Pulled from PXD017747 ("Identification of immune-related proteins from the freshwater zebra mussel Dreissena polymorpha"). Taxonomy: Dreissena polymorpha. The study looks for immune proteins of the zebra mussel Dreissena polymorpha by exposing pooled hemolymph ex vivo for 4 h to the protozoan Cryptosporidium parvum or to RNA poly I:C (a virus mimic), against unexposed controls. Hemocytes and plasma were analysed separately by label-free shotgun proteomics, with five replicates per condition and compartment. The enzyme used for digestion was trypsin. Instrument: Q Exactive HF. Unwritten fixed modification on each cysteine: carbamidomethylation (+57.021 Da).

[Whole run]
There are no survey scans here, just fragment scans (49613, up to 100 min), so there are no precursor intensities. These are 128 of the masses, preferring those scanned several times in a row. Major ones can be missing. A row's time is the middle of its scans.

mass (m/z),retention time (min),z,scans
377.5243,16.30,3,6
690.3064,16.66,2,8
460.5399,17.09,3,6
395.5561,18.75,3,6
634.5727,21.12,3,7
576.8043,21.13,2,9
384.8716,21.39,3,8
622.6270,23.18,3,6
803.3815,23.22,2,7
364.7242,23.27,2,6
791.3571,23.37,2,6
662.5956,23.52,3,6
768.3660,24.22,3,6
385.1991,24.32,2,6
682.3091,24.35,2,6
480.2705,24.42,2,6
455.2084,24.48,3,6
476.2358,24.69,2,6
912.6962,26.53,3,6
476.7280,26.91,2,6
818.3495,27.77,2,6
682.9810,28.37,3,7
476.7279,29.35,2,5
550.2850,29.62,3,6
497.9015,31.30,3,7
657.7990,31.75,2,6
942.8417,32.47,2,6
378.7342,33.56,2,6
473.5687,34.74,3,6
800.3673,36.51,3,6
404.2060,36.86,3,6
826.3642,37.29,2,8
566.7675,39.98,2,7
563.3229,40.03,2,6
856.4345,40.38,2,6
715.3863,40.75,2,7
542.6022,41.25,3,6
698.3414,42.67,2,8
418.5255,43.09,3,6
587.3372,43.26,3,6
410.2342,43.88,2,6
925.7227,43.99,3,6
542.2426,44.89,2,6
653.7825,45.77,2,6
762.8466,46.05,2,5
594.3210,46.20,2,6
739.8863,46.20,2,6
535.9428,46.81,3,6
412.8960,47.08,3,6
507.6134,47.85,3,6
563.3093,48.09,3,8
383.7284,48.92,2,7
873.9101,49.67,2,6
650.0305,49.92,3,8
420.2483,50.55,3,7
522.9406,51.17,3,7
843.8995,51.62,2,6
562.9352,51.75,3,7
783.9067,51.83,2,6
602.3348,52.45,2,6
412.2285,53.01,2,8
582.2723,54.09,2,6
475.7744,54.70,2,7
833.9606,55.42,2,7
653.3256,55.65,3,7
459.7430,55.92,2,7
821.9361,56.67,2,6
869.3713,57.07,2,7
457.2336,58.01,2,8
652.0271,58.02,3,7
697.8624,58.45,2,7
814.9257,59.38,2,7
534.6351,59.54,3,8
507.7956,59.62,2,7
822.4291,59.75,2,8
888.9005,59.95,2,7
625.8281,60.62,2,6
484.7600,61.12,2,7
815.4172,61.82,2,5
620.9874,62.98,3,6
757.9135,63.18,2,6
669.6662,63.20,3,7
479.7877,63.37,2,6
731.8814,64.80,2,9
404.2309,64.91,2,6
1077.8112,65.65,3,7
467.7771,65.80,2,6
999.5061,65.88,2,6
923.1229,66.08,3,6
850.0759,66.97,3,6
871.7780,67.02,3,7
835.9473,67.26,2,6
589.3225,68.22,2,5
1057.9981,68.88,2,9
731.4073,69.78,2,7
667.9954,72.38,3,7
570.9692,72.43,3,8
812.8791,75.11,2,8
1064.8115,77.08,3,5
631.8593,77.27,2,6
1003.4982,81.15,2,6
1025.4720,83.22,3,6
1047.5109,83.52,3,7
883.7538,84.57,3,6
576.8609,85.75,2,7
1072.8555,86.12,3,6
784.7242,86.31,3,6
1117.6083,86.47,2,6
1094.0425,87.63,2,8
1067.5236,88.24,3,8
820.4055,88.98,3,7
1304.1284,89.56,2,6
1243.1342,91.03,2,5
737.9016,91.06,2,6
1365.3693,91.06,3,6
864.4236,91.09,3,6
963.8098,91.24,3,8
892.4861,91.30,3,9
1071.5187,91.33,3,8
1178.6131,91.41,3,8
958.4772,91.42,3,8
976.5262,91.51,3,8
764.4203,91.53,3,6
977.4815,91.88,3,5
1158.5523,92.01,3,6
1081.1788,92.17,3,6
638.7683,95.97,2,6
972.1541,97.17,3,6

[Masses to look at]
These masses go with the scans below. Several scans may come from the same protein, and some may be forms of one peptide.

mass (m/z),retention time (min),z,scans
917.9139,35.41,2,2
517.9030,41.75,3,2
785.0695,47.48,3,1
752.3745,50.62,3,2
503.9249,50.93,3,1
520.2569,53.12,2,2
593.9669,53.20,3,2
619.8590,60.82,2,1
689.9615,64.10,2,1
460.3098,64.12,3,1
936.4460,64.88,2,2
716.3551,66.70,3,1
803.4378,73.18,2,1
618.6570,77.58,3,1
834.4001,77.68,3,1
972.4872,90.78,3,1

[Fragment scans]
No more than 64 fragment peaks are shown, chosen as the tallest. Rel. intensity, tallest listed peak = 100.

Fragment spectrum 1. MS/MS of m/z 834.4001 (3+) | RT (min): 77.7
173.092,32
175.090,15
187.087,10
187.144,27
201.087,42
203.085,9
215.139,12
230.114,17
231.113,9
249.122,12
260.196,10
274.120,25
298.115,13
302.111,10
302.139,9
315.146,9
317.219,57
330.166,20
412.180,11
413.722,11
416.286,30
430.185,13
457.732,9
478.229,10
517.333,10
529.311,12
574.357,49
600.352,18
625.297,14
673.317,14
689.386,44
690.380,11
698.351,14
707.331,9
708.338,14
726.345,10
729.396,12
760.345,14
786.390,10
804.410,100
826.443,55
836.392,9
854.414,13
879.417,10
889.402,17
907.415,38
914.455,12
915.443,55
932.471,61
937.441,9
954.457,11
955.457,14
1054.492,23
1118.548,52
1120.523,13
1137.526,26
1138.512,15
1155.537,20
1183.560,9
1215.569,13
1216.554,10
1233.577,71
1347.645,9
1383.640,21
Hits:
  AETQKDSFFTIDWQDDGTVGIK, 99%
Peaks accounted for: y8 at 804.410, y11 at 1233.577, y9 at 932.471, y3 at 317.219, y9-NH3 at 915.443, y10 at 1118.548, y6 at 574.357, y7 at 689.386, b2 at 201.087, b8 at 907.415, a2 at 173.092, y4 at 416.286, internal TI-CO at 187.144, b10-H2O at 1137.526, internal DW-CO at 274.120, b9 at 1054.492, b12 at 1383.640, b10 at 1155.537, internal TID at 330.166, b8-H2O at 889.402, internal TQ at 230.114, b10-NH3 at 1138.512, b7 at 760.345, b6 at 673.317, y21²⁺ at 1215.569, internal FT at 249.122, internal TI at 215.139, y9-H2O at 914.455, b4-H2O at 412.180, y2 at 260.196, internal DW at 302.111, y5 at 517.333, internal KDSF at 478.229, y8-H2O at 786.390, a8 at 879.417, y11-NH3 at 1216.554, internal FT-H2O at 231.113, y9-H2O²⁺ at 457.732, internal WQ at 315.146, b3 at 302.139

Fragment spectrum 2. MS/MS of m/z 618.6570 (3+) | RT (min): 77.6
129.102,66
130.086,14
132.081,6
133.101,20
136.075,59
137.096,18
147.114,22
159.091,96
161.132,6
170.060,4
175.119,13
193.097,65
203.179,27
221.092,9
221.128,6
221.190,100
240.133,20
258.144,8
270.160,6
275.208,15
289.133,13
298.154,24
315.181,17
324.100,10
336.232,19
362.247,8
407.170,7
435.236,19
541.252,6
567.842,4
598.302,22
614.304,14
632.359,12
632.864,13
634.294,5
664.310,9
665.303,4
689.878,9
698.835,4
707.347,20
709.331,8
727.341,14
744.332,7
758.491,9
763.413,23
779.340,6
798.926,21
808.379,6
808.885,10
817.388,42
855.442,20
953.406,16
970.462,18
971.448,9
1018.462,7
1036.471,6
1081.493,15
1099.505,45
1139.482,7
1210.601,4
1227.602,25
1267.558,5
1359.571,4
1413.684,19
Hits: no peptide assigned

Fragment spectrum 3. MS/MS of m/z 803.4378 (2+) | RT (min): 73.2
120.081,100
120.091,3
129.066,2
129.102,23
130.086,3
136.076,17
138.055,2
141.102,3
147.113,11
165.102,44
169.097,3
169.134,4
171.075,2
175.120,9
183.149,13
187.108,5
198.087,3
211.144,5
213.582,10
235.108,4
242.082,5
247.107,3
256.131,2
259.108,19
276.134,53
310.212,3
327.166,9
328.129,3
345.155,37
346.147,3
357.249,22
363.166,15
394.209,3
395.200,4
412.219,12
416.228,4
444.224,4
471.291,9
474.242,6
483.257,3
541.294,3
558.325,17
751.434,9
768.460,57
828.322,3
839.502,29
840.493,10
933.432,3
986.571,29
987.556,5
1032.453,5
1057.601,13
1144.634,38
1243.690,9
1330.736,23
Hits:
  FQSVSAFAPISNPIK, 99%
Peaks accounted for: Imm-F at 120.081, y7 at 768.460, b2 at 276.134, y11 at 1144.634, b3-H2O at 345.155, y8 at 839.502, y9 at 986.571, y1-H2O at 129.102, y13 at 1330.736, y3 at 357.249, b2-NH3 at 259.108, y5 at 558.325, b3 at 363.166, y10 at 1057.601, internal PI-CO at 183.149, internal PISN at 412.219, y1 at 147.113, y7-NH3 at 751.434, y4 at 471.291, internal PI at 211.144, internal SV at 187.108, b4-H2O at 444.224, y5-NH3 at 541.294, y1-NH3 at 130.086, internal AP at 169.097, internal AP-CO at 141.102

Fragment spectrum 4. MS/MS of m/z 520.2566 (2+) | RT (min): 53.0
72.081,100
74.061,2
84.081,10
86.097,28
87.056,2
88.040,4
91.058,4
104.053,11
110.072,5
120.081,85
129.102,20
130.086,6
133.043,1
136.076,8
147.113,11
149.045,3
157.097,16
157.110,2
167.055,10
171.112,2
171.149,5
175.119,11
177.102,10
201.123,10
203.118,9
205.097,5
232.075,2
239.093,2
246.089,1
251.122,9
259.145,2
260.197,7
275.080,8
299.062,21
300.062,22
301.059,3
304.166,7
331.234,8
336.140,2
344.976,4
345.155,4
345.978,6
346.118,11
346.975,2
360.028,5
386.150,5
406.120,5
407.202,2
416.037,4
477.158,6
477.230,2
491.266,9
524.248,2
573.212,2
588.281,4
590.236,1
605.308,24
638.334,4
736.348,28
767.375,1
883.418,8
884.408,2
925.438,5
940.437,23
Hits:
  VGFMNCALK, 99%
Peaks accounted for: Imm-V at 72.081, Imm-F at 120.081, Imm-L/I at 86.097, y6 at 736.348, y5 at 605.308, y8 at 940.437, a2 at 129.102, b2 at 157.097, Imm-M at 104.053, internal NCA at 346.118, y1 at 147.113, internal GF-CO at 177.102, Imm-K-NH3 at 84.081, y4 at 491.266, internal NC at 275.080, y3 at 331.234, y7 at 883.418, y2 at 260.197, b3 at 304.166, internal MNCA at 477.158, y1-NH3 at 130.086, internal GF at 205.097, internal MNC at 406.120, y5-NH3 at 588.281, internal CA at 232.075, Imm-N at 87.056, internal GFM at 336.140, internal MN at 246.089, Imm-C(cam) at 133.043

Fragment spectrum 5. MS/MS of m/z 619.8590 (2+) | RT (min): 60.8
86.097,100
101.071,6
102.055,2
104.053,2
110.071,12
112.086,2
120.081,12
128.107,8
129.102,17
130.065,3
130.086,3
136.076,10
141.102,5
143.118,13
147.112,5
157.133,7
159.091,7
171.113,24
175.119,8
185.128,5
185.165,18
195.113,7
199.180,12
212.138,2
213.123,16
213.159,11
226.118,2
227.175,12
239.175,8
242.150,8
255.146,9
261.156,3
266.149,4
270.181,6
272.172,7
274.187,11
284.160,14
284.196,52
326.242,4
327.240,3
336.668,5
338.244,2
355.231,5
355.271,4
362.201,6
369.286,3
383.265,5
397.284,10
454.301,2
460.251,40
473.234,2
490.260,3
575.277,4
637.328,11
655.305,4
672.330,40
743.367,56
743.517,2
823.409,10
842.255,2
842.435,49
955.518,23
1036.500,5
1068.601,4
Hits:
  GIILVAPDTSPR, 99%
Peaks accounted for: Imm-L/I at 86.097, y7 at 743.367, b3 at 284.196, y8 at 842.435, y6 at 672.330, y4 at 460.251, b2 at 171.113, y9 at 955.518, internal LV-CO at 185.165, a2 at 143.118, internal II at 227.175, internal II-CO at 199.180, internal LV at 213.159, b4 at 397.284, y2-NH3 at 255.146, y1 at 175.119, y2 at 272.172, y6²⁺ at 336.668, y5 at 575.277, y6-NH3 at 655.305, internal ILV at 326.242, y10 at 1068.601, a4 at 369.286, Imm-R-NH3 at 112.086

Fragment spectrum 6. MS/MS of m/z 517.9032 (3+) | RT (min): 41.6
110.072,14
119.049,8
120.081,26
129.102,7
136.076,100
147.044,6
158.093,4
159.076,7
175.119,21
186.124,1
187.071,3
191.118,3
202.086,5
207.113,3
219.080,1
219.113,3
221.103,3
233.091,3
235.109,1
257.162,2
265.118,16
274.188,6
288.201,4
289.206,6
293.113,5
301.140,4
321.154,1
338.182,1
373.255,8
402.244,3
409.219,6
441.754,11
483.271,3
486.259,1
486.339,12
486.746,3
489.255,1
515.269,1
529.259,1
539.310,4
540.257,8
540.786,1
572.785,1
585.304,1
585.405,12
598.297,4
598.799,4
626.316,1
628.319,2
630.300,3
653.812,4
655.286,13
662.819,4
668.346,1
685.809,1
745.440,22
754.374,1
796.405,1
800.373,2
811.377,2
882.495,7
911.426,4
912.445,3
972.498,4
Hits:
  DAFAAYDQEHQVR isolated at M+2, 85%
  something else, 15%
Peaks accounted for: Imm-Y at 136.076, Imm-F at 120.081, y1 at 175.119, Imm-H at 110.072, a2 at 159.076, y2 at 274.188, y1-NH3 at 158.093, y7 at 911.426, y4 at 539.310, internal AY-CO at 207.113, y3 at 402.244, internal AF-CO at 191.118, b2 at 187.071, internal AF at 219.113, y2-NH3 at 257.162, y6 at 796.405, internal AY at 235.109, y5 at 668.346

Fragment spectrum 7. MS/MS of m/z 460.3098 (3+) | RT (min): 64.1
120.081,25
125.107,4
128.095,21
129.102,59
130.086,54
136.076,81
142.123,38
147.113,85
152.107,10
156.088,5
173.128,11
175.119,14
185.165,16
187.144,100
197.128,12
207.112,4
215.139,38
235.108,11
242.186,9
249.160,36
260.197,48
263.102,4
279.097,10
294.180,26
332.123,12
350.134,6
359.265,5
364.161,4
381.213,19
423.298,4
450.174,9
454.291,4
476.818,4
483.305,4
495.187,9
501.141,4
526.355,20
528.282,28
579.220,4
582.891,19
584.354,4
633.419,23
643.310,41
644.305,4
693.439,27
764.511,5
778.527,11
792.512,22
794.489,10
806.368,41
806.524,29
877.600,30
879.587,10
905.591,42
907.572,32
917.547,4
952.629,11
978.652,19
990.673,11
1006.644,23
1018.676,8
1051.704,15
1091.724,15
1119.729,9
Hits:
  ITIVNRPLLVLK, 99%
Peaks accounted for: a2 at 187.144, y1 at 147.113, y1-H2O at 129.102, y1-NH3 at 130.086, y2 at 260.197, b2 at 215.139, b8 at 907.572, y11²⁺ at 633.419, y9²⁺ at 526.355, y10²⁺ at 582.891, y9 at 1051.704, a10 at 1091.724, b2-H2O at 197.128, y8 at 952.629, b7 at 794.489, b10 at 1119.729, y2-H2O at 242.186, y3 at 359.265, b8²⁺ at 454.291, y8²⁺ at 476.818, internal IVNR at 483.305, internal PLLV at 423.298

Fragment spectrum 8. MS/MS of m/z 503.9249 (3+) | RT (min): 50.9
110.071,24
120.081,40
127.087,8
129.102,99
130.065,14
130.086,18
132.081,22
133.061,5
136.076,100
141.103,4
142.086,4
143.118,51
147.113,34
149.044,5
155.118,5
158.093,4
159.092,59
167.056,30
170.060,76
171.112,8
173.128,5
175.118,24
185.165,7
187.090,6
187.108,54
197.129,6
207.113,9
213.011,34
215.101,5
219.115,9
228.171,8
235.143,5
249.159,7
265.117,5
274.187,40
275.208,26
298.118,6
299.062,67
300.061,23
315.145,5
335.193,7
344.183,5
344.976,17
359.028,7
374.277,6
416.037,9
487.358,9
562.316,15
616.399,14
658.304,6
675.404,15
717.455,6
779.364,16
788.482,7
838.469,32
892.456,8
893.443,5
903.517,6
Hits:
  WQEYDATELVKK, 99%
Peaks accounted for: Imm-Y at 136.076, y1-H2O at 129.102, Imm-W at 159.092, y1 at 147.113, y2 at 275.208, y1-NH3 at 130.086, y5 at 616.399, y4 at 487.358, y7 at 788.482, y3 at 374.277, y6 at 717.455, b2-NH3 at 298.118, y8 at 903.517, b2 at 315.145, internal TEL at 344.183

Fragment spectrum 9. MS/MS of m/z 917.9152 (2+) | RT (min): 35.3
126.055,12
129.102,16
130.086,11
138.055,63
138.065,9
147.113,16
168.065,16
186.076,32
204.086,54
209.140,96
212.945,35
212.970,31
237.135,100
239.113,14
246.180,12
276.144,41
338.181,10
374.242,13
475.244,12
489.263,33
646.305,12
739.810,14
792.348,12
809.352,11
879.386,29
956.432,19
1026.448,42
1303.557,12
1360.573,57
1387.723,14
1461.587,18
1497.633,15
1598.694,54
Hits:
  HVTHGNYFSGMDDQVK, 99%
Peaks accounted for: b2 at 237.135, a2 at 209.140, y12 at 1360.573, y14 at 1598.694, y9 at 1026.448, y4 at 489.263, y8 at 879.386, b8 at 956.432, b13 at 1461.587, y1 at 147.113, y1-H2O at 129.102, y13 at 1497.633, internal TH at 239.113, y3 at 374.242, y7 at 792.348, y2 at 246.180, b4 at 475.244, b6 at 646.305, y11 at 1303.557, y1-NH3 at 130.086, b3 at 338.181

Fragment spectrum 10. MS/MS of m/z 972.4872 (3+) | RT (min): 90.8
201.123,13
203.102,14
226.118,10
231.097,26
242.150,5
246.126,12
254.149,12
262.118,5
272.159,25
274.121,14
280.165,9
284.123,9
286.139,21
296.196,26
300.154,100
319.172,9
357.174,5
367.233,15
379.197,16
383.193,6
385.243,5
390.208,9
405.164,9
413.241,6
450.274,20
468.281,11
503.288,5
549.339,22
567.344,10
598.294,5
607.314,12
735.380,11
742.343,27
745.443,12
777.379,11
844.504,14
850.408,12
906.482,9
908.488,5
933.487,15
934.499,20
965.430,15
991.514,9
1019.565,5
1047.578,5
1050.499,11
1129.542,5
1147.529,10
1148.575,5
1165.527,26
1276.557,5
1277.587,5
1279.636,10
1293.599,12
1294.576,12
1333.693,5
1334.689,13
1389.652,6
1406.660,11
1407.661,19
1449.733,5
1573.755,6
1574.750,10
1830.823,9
Hits:
  DGLLQDAIDANTLYMMEIHFGSLAFK isolated at M+2, 55%
  something else, 45%
Peaks accounted for: b3 at 286.139, y13 M+1 at 1574.750, y8 at 906.482, y13 at 1573.755, y9 at 1019.565

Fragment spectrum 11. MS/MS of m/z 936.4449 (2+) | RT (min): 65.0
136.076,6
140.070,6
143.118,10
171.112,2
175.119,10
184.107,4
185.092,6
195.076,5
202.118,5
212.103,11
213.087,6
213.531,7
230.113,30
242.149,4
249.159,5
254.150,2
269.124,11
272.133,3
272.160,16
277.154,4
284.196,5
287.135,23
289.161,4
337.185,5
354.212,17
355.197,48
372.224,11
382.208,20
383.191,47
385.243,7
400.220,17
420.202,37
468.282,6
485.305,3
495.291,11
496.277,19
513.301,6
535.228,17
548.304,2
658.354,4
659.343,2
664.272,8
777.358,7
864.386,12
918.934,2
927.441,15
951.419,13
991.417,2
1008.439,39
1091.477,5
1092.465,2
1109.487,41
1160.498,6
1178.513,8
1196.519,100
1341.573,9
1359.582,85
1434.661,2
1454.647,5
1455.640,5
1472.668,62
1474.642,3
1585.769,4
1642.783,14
Hits:
  QTGILYSTGSSLEDMNR, 99%
Peaks accounted for: y11 at 1196.519, y12 at 1359.582, y13 at 1472.668, b4-NH3 at 383.191, y10 at 1109.487, y9 at 1008.439, y3 at 420.202, b2 at 230.113, b3 at 287.135, b4-H2O at 382.208, b5-NH3 at 496.277, b4 at 400.220, y4 at 535.228, internal TGI at 272.160, precursor-H2O²⁺ at 927.441, y15 at 1642.783, y8 at 951.419, y7 at 864.386, a4 at 372.224, b2-H2O at 212.103, b5-H2O at 495.291, b3-H2O at 269.124, y1 at 175.119, internal GI-CO at 143.118, y12-H2O at 1341.573, y11-H2O at 1178.513, y5 at 664.272, internal TGIL at 385.243, y6 at 777.358, Imm-Y at 136.076, b2-NH3 at 213.087, b5 at 513.301, a2 at 202.118, internal LY-CO at 249.159, y10-H2O at 1091.477, y13-NH3 at 1455.640, y13-H2O at 1454.647, internal GIL at 284.196, b6-H2O at 658.354, internal LY at 277.154, y2 at 289.161, a5 at 485.305, y2-NH3 at 272.133, b6-NH3 at 659.343, y9-NH3 at 991.417, b14-H2O at 1434.661, y10-NH3 at 1092.465, internal GI at 171.112, internal TGI-H2O at 254.150

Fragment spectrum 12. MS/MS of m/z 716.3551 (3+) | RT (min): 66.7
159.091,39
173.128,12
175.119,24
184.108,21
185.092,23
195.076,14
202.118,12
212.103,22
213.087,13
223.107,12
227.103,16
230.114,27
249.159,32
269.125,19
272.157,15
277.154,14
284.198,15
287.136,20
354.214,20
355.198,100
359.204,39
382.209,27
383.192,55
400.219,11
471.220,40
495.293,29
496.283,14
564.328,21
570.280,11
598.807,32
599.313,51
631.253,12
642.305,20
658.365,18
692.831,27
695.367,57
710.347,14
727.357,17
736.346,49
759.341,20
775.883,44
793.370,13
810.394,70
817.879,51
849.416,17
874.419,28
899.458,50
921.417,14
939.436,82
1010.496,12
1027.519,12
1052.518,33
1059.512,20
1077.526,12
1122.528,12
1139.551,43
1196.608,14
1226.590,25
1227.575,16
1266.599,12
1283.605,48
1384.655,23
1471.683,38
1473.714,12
Compared with scan 11, this peptide measures about 275.17 Da heavier. Recurring here: scan 11's b2, b3 and b4. Shifted by that mass: that scan's y2 to 564.328 (y4 here), y3 to 695.367 (y5 here), y4 to 810.394 (y6 here), y5 to 939.436 (y7 here), y6 to 1052.518 (y8 here).
Hits:
  QTGILYSTGSSLEDMNRFK, 99%
Peaks accounted for: y7 at 939.436, y6 at 810.394, y5 at 695.367, b4-NH3 at 383.192, y14²⁺ at 817.879, y13²⁺ at 736.346, y11 at 1283.605, y9 at 1139.551, y13 at 1471.683, y8 at 1052.518, b5-H2O at 495.293, y15²⁺ at 874.419, b2 at 230.114, b4-H2O at 382.209, y12²⁺ at 692.831, y10 at 1226.590, y12 at 1384.655, b2-H2O at 212.103, y4 at 564.328, y11²⁺ at 642.305, b3 at 287.136, b3-H2O at 269.125, internal GIL at 284.198, y7-H2O at 921.417, precursor-H2O³⁺ at 710.347, y2-NH3 at 277.154, b5-NH3 at 496.283, b2-NH3 at 213.087, y6-NH3 at 793.370, a2 at 202.118, b11-H2O at 1077.526, y9-NH3 at 1122.528, b4 at 400.219, y9²⁺ at 570.280

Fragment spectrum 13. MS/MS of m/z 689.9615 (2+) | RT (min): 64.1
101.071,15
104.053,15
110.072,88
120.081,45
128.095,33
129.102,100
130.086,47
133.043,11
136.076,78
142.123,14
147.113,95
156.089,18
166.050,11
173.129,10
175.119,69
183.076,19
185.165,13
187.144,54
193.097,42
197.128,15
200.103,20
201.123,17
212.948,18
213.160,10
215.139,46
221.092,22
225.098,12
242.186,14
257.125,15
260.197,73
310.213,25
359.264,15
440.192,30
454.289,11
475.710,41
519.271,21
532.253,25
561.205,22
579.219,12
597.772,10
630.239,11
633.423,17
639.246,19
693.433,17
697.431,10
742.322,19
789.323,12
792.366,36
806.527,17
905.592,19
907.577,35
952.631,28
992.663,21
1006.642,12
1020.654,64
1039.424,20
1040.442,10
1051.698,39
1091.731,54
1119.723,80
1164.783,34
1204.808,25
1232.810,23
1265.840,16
Same neutral mass as scan 7, in a different charge state and at about the same time. The peaks in common include that scan's b8²⁺, b10, y1, y2, y3, y8, y9 and y11²⁺.
Hits:
  ITIVNRPLLVLK, 99%
Peaks accounted for: y1-H2O at 129.102, y1 at 147.113, b10 at 1119.723, y2 at 260.197, b9 at 1020.654, a10 at 1091.731, a2 at 187.144, y1-NH3 at 130.086, b2 at 215.139, y9 at 1051.698, b8 at 907.577, y10 at 1164.783, y8 at 952.631, a11 at 1204.808, b3-H2O at 310.213, b11 at 1232.810, a9 at 992.663, y11²⁺ at 633.423, y11 at 1265.840, y3 at 359.264, b2-H2O at 197.128, y2-H2O at 242.186, b8²⁺ at 454.289, b6 at 697.431

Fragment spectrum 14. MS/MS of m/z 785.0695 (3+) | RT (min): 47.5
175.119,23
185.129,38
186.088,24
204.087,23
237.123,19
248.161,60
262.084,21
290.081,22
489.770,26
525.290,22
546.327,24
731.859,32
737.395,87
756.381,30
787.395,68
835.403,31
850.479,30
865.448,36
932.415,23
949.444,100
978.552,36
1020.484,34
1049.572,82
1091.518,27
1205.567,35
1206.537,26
Hits:
  LASTVHQLQAVNAANCENAITK, 99%
Peaks accounted for: y8 at 949.444, b7 at 737.395, b10 at 1049.572, y2 at 248.161, b2 at 185.129, b9 at 978.552, y11 at 1205.567, y9 at 1020.484, y7 at 835.403, b8 at 850.479, y10 at 1091.518, b9²⁺ at 489.770, internal NA at 186.088, y5 at 546.327, y8-NH3 at 932.415, b10²⁺ at 525.290, internal CE at 290.081, internal CE-CO at 262.084

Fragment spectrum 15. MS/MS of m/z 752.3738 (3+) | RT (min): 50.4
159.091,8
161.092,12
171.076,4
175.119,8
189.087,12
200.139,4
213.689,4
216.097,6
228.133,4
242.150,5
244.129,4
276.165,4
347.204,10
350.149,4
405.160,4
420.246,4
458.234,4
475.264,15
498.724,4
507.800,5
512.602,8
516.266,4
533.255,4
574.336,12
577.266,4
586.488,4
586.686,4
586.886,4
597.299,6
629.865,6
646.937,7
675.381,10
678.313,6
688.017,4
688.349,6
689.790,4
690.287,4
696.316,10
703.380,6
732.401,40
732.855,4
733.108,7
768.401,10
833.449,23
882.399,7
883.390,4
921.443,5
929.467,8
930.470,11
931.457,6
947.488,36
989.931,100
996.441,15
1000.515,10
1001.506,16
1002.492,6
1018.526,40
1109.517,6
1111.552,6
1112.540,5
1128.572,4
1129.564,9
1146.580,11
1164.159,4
Hits:
  TSTDKYWNLQANTGTVQATR, 99%
Peaks accounted for: y10 at 1018.526, y7 at 732.401, y9 at 947.488, y8 at 833.449, y10-NH3 at 1001.506, y4 at 475.264, b8 at 996.441, b2 at 189.087, a2 at 161.092, y5 at 574.336, y11 at 1146.580, y9-NH3 at 930.470, b6 at 696.316, y6 at 675.381, y3 at 347.204, y10-H2O at 1000.515, y11-NH3 at 1129.564, Imm-W at 159.091, y9-H2O at 929.467, y1 at 175.119, b7 at 882.399, b6-H2O at 678.313, b9 at 1109.517, internal NT at 216.097, internal LQ at 242.150, b5 at 533.255, b2-H2O at 171.076, internal NL at 228.133, internal NL-CO at 200.139, b8²⁺ at 498.724, y4-NH3 at 458.234, y2 at 276.165, internal DK at 244.129, y11-H2O at 1128.572, b4 at 405.160, internal YW at 350.149

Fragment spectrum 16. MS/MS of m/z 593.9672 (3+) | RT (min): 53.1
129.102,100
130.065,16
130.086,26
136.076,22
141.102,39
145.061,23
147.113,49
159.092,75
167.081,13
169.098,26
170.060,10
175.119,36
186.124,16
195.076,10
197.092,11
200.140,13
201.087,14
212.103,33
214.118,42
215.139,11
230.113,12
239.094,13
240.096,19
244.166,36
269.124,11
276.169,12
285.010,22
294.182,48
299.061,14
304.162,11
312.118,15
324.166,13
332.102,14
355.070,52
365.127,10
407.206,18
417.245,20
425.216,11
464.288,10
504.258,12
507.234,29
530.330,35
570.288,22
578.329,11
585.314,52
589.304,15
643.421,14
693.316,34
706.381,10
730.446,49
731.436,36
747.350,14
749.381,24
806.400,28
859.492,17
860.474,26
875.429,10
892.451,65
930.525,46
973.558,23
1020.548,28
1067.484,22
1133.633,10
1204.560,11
Hits:
  APNGCFLKGEQNGLFK, 99%
Peaks accounted for: y1-H2O at 129.102, y8 at 892.451, y1 at 147.113, y2 at 294.182, a2 at 141.102, y9 at 1020.548, y14²⁺ at 806.400, y1-NH3 at 130.086, b2 at 169.098, y13²⁺ at 749.381, y15³⁺ at 570.288, internal NGC at 332.102, y2-H2O at 276.169, internal PNG at 269.124, y5 at 578.329, internal GCF at 365.127, y6 at 706.381, y8-NH3 at 875.429, y10 at 1133.633, y4 at 464.288

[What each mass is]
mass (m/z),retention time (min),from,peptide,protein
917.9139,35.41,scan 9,HVTHGNYFSGMDDQVK,Fascin (A0A9D4LMM8)
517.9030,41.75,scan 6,DAFAAYDQEHQVR isolated at M+2,Phosphomannomutase (A0A9D4I3B1)
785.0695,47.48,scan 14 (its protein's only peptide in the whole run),LASTVHQLQAVNAANCENAITK,Fibrinogen C-terminal domain-containing protein (A0A9D4CRE8) (rests on one peptide)
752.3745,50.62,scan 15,TSTDKYWNLQANTGTVQATR,Fascin (A0A9D4LMM8)
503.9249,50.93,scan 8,WQEYDATELVKK,S-formylglutathione hydrolase (A0A9D4JJM2)
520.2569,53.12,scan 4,VGFMNCALK,Fascin (A0A9D4LMM8)
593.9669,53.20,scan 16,APNGCFLKGEQNGLFK,Fascin (A0A9D4LMM8)
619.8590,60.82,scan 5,GIILVAPDTSPR,S-formylglutathione hydrolase (A0A9D4JJM2)
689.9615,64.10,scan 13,ITIVNRPLLVLK,Fascin (A0A9D4LMM8)
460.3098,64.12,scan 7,ITIVNRPLLVLK,Fascin (A0A9D4LMM8)
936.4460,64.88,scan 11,QTGILYSTGSSLEDMNR,Fascin (A0A9D4LMM8)
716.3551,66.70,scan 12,QTGILYSTGSSLEDMNRFK,Fascin (A0A9D4LMM8)
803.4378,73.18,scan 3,FQSVSAFAPISNPIK,S-formylglutathione hydrolase (A0A9D4JJM2)
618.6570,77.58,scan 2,unknown,-
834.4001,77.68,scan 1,AETQKDSFFTIDWQDDGTVGIK,Fascin (A0A9D4LMM8)
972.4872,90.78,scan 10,DGLLQDAIDANTLYMMEIHFGSLAFK isolated at M+2 (uncertain),"Fascin (A0A9D4LMM8), if the peptide is right"

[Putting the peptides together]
- Scans 1, 4, 7, 9, 11, 12, 13, 15 and 16: 8 peptides of Fascin (DPMN_023724, A0A9D4LMM8). These scans cover residues 18-26, 106-121, 309-350, 361-391 and 465-480 of its 494 residues. Scan 10 may belong here too.
- Scans 3, 5 and 8: 3 peptides of S-formylglutathione hydrolase (DPMN_143380, A0A9D4JJM2). These scans cover residues 105-116, 196-210 and 229-240 of its 312 residues.